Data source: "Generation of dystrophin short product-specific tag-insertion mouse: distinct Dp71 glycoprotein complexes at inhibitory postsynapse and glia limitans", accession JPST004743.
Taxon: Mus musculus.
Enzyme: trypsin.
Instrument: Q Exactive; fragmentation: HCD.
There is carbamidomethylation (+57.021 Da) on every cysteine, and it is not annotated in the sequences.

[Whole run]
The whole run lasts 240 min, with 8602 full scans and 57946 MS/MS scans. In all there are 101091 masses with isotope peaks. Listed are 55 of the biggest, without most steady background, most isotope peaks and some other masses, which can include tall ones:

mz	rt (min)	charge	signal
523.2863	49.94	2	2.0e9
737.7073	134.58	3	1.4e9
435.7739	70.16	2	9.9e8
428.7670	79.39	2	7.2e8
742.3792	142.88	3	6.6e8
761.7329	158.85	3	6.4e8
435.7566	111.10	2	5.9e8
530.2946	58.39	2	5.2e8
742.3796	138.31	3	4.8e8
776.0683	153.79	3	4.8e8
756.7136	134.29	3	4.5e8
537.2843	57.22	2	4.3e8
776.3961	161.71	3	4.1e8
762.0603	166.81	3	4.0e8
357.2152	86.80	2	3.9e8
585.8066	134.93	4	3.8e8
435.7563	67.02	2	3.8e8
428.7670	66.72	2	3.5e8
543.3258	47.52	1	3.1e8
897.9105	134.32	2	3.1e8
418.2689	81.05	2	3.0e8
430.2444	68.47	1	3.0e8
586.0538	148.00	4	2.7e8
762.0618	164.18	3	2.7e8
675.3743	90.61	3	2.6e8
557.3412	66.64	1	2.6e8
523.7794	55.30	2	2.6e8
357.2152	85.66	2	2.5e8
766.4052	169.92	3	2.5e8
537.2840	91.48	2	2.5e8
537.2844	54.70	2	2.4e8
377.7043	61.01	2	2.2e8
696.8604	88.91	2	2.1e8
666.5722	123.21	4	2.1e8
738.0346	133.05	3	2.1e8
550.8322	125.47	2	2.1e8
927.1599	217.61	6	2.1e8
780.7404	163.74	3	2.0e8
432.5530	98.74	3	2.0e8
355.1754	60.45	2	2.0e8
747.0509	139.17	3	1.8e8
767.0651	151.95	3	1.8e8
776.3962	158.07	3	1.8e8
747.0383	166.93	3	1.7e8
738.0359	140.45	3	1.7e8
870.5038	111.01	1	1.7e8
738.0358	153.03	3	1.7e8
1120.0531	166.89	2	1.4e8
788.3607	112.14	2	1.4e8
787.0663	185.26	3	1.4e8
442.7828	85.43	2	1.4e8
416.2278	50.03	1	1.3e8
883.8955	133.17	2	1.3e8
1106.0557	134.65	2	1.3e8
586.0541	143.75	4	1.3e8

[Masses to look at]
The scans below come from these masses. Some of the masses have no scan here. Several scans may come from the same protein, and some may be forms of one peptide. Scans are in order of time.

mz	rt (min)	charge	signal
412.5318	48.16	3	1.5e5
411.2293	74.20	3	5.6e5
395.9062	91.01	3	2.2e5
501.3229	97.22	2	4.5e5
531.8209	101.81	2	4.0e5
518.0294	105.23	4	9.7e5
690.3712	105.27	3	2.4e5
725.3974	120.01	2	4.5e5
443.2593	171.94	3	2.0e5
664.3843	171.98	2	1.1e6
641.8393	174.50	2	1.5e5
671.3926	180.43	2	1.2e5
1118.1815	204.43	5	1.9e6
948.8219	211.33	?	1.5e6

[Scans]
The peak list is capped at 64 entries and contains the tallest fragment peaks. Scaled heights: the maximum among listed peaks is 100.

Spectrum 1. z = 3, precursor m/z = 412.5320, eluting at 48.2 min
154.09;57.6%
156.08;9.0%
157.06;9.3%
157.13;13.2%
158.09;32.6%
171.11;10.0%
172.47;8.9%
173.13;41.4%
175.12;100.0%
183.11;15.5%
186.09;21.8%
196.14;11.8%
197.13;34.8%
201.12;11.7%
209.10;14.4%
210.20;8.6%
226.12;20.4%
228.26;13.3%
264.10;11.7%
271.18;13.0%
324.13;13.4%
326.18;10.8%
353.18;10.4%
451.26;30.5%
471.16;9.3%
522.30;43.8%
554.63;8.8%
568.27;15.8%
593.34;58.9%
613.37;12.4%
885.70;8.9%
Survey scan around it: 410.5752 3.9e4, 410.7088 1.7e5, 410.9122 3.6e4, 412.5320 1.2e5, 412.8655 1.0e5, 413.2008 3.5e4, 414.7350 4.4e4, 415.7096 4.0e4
Peptide matches:
1. AHDM(ox)TAAAYLR - very high
Protein: Intermembrane lipid transfer protein VPS13C (Vps13c, Q8BX70)
Annotated peaks: y1 at 175.12, y5 at 593.34, y4 at 522.30, y1-NH3 at 158.09, y3 at 451.26, b2 at 209.10, b3 at 324.13, y2-NH3 at 271.18, b4 at 471.16

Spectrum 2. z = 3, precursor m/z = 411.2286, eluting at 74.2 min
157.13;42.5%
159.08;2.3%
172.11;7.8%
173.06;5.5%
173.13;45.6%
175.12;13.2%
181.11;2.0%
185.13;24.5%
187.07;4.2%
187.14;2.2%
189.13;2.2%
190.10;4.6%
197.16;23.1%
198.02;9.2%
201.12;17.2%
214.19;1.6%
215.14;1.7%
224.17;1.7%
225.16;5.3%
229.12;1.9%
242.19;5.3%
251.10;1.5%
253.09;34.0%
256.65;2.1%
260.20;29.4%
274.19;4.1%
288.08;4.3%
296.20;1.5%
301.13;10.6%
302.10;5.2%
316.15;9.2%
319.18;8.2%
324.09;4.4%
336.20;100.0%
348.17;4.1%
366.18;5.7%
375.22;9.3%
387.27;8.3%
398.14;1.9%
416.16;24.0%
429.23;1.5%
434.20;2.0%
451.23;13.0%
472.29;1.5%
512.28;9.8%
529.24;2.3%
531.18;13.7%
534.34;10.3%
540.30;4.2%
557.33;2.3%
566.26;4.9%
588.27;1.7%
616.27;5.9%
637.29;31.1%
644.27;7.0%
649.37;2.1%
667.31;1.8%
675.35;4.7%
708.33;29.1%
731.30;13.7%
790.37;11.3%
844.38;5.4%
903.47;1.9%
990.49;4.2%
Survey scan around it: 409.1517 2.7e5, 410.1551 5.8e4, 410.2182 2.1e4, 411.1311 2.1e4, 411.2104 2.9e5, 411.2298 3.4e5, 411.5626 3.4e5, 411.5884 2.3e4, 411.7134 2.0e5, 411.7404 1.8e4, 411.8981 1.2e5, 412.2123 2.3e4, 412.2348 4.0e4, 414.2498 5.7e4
Peptide matches:
1. KISLDYHDIK - high
Protein: Intermembrane lipid transfer protein VPS13C (Vps13c, Q8BX70)
Annotated peaks: y2 at 260.20, y6 at 790.37, y4 at 512.28, y3 at 375.22, b2-NH3 at 225.16, b2 at 242.19, y5 at 675.35, b5-NH3 at 540.30, y8 at 990.49, b5 at 557.33, y4++ at 256.65, y7 at 903.47, b2-H2O at 224.17, a2 at 214.19, b7++ at 429.23

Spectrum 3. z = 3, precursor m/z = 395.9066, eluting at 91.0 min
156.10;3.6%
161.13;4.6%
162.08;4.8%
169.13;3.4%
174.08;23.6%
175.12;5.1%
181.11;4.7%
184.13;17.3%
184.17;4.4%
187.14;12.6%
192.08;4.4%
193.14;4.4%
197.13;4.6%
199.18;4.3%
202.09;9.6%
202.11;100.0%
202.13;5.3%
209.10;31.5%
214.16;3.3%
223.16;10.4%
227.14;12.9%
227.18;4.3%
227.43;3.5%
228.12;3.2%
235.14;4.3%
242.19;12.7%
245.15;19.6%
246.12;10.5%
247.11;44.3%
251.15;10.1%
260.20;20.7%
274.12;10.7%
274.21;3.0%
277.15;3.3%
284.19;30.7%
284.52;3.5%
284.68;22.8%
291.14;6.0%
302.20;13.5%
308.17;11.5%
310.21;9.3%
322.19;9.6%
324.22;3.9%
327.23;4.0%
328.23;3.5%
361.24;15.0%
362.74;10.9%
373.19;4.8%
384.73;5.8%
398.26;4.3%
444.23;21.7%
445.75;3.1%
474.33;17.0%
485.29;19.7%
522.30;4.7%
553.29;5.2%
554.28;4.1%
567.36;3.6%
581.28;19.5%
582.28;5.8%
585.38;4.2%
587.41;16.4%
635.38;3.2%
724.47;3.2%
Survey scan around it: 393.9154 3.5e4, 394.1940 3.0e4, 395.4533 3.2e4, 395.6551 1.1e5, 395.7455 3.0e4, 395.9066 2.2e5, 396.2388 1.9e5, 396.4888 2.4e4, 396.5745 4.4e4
Peptide matches:
1. QYVAHILTLK - very high
Protein: Intermembrane lipid transfer protein VPS13C (Vps13c, Q8BX70)
Annotated peaks: b4-H2O at 444.23, y2 at 260.20, b5-H2O at 581.28, y4 at 474.33, y5 at 587.41, y3 at 361.24, y2-H2O at 242.19, internal-VAH at 308.17, y6++ at 362.74, b2-H2O at 274.12, internal-AHI at 322.19, b5-H2O++ at 291.14, b3-H2O at 373.19, y7++ at 398.26, y6 at 724.47

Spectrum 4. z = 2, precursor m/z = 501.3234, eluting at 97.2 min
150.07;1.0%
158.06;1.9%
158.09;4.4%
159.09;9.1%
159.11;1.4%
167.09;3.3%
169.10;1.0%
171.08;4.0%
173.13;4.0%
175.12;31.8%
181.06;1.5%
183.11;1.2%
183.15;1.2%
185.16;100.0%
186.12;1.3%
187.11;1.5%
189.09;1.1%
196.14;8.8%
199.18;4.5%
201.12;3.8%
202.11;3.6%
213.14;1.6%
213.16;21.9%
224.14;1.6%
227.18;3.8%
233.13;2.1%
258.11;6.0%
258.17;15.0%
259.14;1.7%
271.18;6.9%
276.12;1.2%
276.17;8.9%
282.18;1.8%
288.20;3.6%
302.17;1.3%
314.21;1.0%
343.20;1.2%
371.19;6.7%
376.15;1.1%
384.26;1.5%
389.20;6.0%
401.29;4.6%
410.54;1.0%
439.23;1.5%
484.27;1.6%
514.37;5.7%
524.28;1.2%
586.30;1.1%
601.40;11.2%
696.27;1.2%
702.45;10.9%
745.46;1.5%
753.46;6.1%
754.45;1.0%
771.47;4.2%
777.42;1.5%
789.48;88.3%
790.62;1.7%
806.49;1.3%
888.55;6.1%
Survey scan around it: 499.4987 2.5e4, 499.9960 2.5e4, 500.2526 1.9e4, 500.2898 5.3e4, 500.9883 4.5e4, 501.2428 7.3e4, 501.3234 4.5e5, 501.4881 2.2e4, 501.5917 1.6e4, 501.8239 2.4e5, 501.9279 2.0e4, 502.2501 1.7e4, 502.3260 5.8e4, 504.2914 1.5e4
Peptide matches:
1. LVSTSIIIR - very high
Protein: Intermembrane lipid transfer protein VPS13C (Vps13c, Q8BX70)
Annotated peaks: a2 at 185.16, y7 at 789.48, y1 at 175.12, b2 at 213.16, y5 at 601.40, y6 at 702.45, y2-NH3 at 271.18, y8 at 888.55, internal-STS-H2O at 258.11, internal-STSI at 389.20, y4 at 514.37, y3 at 401.29, internal-II-CO at 199.18, y1-NH3 at 158.09, y7-H2O at 771.47, internal-SI-CO at 173.13, internal-ST-H2O at 171.08, internal-II at 227.18, internal-SI at 201.12, y2 at 288.20, b3-H2O at 282.18, y3-NH3 at 384.26, internal-VS at 187.11, internal-VS-CO at 159.11, internal-SI-H2O at 183.11, internal-STS at 276.12, internal-ST at 189.09, internal-SII at 314.21, internal-VS-H2O at 169.10

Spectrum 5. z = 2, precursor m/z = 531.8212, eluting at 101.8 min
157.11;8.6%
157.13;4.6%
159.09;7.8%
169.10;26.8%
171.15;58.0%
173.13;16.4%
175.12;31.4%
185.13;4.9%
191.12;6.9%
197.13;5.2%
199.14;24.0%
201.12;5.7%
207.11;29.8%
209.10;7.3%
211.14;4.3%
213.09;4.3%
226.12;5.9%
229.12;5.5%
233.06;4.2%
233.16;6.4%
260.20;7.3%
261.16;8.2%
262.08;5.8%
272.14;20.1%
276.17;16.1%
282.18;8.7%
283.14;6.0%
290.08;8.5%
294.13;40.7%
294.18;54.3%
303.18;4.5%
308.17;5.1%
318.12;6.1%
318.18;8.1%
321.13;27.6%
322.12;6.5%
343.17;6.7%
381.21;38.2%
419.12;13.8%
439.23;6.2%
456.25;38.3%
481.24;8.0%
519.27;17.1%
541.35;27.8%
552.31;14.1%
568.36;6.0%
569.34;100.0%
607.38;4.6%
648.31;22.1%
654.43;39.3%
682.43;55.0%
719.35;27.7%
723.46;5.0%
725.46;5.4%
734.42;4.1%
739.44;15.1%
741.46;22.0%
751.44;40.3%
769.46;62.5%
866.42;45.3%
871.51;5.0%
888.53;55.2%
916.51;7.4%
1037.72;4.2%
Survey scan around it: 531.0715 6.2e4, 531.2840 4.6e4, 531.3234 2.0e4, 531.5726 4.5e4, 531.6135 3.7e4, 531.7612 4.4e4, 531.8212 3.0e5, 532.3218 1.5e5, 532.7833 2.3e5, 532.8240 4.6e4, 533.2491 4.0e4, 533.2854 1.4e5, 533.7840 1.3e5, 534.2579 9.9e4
Peptide matches:
1. RDALLLSFK - very high
Protein: Cleavage and polyadenylation specificity factor subunit 1 (Cpsf1, Q9EPU4)
Annotated peaks: b5 at 569.34, b7 at 769.46, b6 at 682.43, y2 at 294.18, b7-H2O at 751.44, a6 at 654.43, b4 at 456.25, y3 at 381.21, a5 at 541.35, a7 at 741.46, b2 at 272.14, internal-LS-CO at 173.13, b5-H2O++ at 276.17, b5-NH3 at 552.31, b3 at 343.17, b4-NH3 at 439.23, internal-LS at 201.12, internal-AL at 185.13, internal-AL-CO at 157.13, y5 at 607.38
Another precursor seems to contribute: VVFAELACR (2+), giving y1 at 175.12, b2 at 199.14, y4 at 519.27, y5 at 648.31, y6 at 719.35, y7 at 866.42

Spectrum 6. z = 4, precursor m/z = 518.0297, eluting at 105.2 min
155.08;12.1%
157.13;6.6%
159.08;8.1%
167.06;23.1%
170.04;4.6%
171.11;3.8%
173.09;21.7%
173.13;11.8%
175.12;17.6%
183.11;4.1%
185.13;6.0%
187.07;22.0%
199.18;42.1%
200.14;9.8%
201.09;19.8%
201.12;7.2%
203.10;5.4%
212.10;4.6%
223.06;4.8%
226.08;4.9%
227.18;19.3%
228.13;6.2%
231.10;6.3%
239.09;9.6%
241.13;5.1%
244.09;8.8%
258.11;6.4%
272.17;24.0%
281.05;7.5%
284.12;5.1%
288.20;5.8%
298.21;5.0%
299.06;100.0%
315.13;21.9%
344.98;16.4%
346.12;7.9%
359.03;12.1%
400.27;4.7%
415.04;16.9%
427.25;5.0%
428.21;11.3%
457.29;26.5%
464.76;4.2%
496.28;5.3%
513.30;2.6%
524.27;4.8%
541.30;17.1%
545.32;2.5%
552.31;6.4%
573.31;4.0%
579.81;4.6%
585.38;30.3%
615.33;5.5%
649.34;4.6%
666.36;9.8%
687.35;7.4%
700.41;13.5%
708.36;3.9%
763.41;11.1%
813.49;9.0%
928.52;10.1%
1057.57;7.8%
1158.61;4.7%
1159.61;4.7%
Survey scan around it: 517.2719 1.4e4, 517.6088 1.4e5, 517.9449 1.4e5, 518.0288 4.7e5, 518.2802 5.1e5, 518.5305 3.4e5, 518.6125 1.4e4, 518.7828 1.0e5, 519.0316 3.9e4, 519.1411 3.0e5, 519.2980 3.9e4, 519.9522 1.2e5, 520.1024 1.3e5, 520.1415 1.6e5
Peptide matches:
1. ILAENLGEATEDLDKGKPR - very high
Protein: Intermembrane lipid transfer protein VPS13C (Vps13c, Q8BX70)
Annotated peaks: a2 at 199.18, y5 at 585.38, y4 at 457.29, y2 at 272.17, internal-AEN at 315.13, b2 at 227.18, y1 at 175.12, b5 at 541.30, y6 at 700.41, internal-LAEN at 428.21, y8 at 928.52, y7 at 813.49, internal-TED at 346.12, internal-GEA at 258.11, y11++ at 615.33, b3 at 298.21, b4 at 427.25, b5-NH3 at 524.27, y10 iso1 at 1159.61, y10 at 1158.61, y3 at 400.27, y10++ at 579.81, y8++ at 464.76, y13++ at 708.36, a5 at 513.30

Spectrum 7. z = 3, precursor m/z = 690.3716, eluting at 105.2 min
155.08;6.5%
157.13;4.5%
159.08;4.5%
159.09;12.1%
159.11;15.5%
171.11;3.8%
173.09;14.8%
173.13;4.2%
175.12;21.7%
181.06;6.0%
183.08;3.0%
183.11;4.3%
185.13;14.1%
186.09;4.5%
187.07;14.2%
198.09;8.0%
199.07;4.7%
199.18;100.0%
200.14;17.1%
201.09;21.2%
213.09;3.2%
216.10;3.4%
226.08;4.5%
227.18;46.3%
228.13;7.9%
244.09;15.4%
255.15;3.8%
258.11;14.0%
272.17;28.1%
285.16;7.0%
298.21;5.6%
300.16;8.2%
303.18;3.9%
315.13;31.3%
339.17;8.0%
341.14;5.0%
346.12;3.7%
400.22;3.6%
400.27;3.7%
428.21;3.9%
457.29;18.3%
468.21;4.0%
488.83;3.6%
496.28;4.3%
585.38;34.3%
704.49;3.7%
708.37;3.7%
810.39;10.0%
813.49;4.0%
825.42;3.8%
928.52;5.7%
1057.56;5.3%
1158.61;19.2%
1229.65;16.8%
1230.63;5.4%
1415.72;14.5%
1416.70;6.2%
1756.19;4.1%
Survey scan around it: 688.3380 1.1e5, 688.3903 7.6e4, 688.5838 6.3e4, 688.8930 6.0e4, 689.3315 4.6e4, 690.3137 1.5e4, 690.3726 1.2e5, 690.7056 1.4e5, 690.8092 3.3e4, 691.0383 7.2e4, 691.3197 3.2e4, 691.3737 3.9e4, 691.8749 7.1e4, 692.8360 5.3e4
The same neutral mass as scan 6, at another charge and at about the same time. Recurring here: scan 6's y2, y3, y4, y5, y7, y8, y10 and y13++.
Peptide matches:
1. ILAENLGEATEDLDKGKPR - very high
Protein: Intermembrane lipid transfer protein VPS13C (Vps13c, Q8BX70)
Annotated peaks: a2 at 199.18, b2 at 227.18, y5 at 585.38, internal-AEN at 315.13, y2 at 272.17, y1 at 175.12, internal-AE at 201.09, y10 at 1158.61, y4 at 457.29, internal-NL-CO at 200.14, y11 at 1229.65, internal-EN at 244.09, internal-AT at 173.09, y13 at 1415.72, internal-GE at 187.07, internal-LA at 185.13, internal-GEA at 258.11, internal-LGE at 300.16, internal-NL at 228.13, internal-NLG at 285.16, internal-AT-H2O at 155.08, y8 at 928.52, b3 at 298.21, y9 at 1057.56, internal-GE-CO at 159.08, internal-LA-CO at 157.13, internal-EN-H2O at 226.08, y7 at 813.49, internal-LAEN at 428.21, internal-LG at 171.11, y2-NH3 at 255.15, internal-TED at 346.12, y13++ at 708.37, y3 at 400.27, internal-EN-CO at 216.10, internal-AE-H2O at 183.08

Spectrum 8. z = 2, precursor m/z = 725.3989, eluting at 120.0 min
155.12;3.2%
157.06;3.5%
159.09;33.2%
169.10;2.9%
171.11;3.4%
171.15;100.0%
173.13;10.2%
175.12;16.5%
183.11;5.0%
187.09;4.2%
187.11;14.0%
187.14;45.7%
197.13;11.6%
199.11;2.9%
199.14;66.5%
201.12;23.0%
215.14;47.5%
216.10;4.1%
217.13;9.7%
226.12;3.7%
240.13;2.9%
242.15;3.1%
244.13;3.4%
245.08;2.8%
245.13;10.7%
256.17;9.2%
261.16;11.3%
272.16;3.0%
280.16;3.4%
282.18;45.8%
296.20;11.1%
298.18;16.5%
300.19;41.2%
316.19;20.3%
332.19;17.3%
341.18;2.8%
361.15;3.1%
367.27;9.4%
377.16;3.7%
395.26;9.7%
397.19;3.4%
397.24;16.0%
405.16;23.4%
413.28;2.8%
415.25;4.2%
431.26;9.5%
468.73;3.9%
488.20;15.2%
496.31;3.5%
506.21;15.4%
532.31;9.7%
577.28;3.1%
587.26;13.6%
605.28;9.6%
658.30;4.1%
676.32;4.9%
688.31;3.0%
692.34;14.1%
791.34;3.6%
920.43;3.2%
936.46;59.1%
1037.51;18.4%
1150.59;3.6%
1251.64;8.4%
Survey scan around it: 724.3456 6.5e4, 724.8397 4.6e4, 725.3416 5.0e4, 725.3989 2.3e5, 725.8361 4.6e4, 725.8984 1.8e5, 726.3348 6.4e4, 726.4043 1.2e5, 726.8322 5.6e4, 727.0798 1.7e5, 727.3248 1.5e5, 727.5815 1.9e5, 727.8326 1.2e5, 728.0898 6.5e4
Peptide matches:
1. VVTLTPFCTVANK - high
Protein: Intermembrane lipid transfer protein VPS13C (Vps13c, Q8BX70)
Annotated peaks: a2 at 171.15, b2 at 199.14, y8 at 936.46, internal-TL at 215.14, b3-H2O at 282.18, internal-TL-CO at 187.14, b3 at 300.19, internal-PFC at 405.16, internal-VT at 201.12, internal-TLT at 316.19, y9 at 1037.51, y3 at 332.19, internal-TLT-H2O at 298.18, internal-TPFC at 506.21, y6 at 692.34, internal-TL-H2O at 197.13, y2 at 261.16, internal-PF at 245.13, internal-VT-CO at 173.13, internal-PF-CO at 217.13, y5 at 532.31, b4-H2O at 395.26, internal-PFCTV at 605.28, y4 at 431.26, y11 at 1251.64, internal-VT-H2O at 183.11, internal-PFCTVA at 676.32, internal-VTLT at 415.25, y8++ at 468.73, y10 at 1150.59, b5-H2O at 496.31, internal-VA at 171.11, y2-NH3 at 244.13, internal-CTV at 361.15, internal-TVA at 272.16, internal-TP at 199.11, b4 at 413.28

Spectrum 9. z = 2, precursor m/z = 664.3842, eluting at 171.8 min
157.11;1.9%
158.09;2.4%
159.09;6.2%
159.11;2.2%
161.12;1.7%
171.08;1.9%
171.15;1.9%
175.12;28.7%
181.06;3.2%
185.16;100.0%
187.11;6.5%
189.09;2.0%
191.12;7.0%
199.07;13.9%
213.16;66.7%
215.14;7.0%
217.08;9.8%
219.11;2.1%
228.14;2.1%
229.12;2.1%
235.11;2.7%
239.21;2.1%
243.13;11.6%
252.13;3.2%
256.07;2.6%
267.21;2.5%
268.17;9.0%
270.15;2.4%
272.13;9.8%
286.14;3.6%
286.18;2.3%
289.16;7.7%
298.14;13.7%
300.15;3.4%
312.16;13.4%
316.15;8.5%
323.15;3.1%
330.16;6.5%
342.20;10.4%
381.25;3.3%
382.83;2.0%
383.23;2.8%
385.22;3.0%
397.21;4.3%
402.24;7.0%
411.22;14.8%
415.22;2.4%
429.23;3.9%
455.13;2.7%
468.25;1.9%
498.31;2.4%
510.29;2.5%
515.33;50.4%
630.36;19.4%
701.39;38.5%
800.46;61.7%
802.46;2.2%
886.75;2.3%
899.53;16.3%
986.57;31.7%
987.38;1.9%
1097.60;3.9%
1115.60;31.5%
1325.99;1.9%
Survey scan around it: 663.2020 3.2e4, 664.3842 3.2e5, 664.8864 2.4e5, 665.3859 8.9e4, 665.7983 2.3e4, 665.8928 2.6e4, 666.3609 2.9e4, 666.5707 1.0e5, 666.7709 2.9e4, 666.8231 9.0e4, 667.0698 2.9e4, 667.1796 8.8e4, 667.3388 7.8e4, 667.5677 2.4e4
Peptide matches:
1. VLESVVADLLNR - very high
Protein: Intermembrane lipid transfer protein VPS13C (Vps13c, Q8BX70)
Annotated peaks: a2 at 185.16, b2 at 213.16, y7 at 800.46, y4 at 515.33, y6 at 701.39, y9 at 986.57, y10 at 1115.60, y1 at 175.12, y5 at 630.36, y8 at 899.53, b4-H2O at 411.22, internal-ES-H2O at 199.07, internal-ESV-H2O at 298.14, internal-LES-H2O at 312.16, internal-LE at 243.13, b3 at 342.20, internal-ES at 217.08, y2-NH3 at 272.13, internal-SVV-H2O at 268.17, internal-ESV at 316.15, y2 at 289.16, internal-LE-CO at 215.14, y3 at 402.24, internal-LES at 330.16, internal-SV at 187.11, b4 at 429.23, y10-H2O at 1097.60, internal-VAD at 286.14, internal-ADL at 300.15, y3-NH3 at 385.22, b5-H2O at 510.29, y1-NH3 at 158.09, internal-ESVV at 415.22, y4-NH3 at 498.31, internal-SVV at 286.18, internal-SV-CO at 159.11, internal-DL at 229.12, internal-ES-CO at 189.09, y1-H2O at 157.11

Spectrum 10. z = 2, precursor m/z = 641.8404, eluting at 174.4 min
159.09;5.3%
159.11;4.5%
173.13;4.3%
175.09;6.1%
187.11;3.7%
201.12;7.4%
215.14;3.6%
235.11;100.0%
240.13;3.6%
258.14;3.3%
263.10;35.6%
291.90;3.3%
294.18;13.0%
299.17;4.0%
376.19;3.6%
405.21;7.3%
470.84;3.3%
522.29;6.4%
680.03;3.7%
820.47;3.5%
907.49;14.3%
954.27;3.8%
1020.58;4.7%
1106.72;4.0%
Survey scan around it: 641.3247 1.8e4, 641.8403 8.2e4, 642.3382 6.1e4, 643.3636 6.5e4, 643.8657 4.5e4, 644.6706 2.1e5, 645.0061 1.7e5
Peptide matches:
1. DFLSGIQVEFK - very high
Protein: Intermembrane lipid transfer protein VPS13C (Vps13c, Q8BX70)
Annotated peaks: a2 at 235.11, b2 at 263.10, y8 at 907.49, y2 at 294.18, internal-LS at 201.12, y3-H2O at 405.21, y4 at 522.29, y9 at 1020.58, internal-LS-CO at 173.13, internal-GIQ at 299.17, internal-LSG-H2O at 240.13, b3 at 376.19, internal-LSG at 258.14

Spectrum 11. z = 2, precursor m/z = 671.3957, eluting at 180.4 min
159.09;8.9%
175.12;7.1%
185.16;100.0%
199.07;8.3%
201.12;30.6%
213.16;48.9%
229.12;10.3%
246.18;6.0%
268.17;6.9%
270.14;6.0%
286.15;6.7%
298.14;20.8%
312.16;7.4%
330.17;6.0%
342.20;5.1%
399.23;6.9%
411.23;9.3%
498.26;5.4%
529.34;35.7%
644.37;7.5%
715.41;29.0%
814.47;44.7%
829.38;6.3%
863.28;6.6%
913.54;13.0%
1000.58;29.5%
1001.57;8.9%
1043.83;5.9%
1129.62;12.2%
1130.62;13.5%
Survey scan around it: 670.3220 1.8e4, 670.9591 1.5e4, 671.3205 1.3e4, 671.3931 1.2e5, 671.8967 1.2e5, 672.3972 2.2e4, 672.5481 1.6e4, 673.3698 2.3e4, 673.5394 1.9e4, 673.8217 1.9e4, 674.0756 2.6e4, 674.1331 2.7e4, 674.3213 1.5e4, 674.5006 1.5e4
Compared with scan 9, the neutral mass is about 14.02 Da heavier. Shared peaks include that scan's b2 and b3. Moved by the same mass: that scan's y4 to 529.34, y5 to 644.37, y6 to 715.41, y7 to 814.47, y8 to 913.54.
Peptide matches:
1. VLESVVADLLNR(me) - low
2. VLESVVAD(me)LLNR - very low
Protein: Intermembrane lipid transfer protein VPS13C (Vps13c, Q8BX70), if the peptide is right
Annotated peaks under the best match: a2 at 185.16, b2 at 213.16, y7 at 814.47, y4 at 529.34, internal-DL-CO at 201.12, y9 at 1000.58, y6 at 715.41, y10 iso1 at 1130.62, y8 at 913.54, y10 at 1129.62, internal-DL at 229.12, b4-H2O at 411.23, y5 at 644.37, y2-NH3 at 286.15, b3 at 342.20

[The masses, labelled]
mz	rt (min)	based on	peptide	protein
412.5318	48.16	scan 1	AHDM(ox)TAAAYLR	Vps13c
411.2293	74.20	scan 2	KISLDYHDIK	Vps13c
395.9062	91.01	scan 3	QYVAHILTLK	Vps13c
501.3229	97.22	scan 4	LVSTSIIIR	Vps13c
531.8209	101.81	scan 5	RDALLLSFK	Cpsf1
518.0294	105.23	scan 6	ILAENLGEATEDLDKGKPR	Vps13c
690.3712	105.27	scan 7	ILAENLGEATEDLDKGKPR	Vps13c
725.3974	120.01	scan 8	VVTLTPFCTVANK	Vps13c
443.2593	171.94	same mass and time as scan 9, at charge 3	VLESVVADLLNR	Vps13c
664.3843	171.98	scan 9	VLESVVADLLNR	Vps13c
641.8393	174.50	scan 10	DFLSGIQVEFK	Vps13c
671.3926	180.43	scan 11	VLESVVADLLNR(me) (uncertain)	Vps13c, if the peptide is right
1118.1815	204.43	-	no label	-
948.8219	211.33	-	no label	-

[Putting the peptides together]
- Scans 1, 2, 3, 4, 6, 7, 8, 9 and 10: 8 peptides of Intermembrane lipid transfer protein VPS13C (Vps13c, Q8BX70). These scans cover residues 2-13, 525-543, 960-969, 1364-1382, 1463-1473, 2860-2872 and 3177-3187 of its 3748 residues. Scan 11 may belong here too.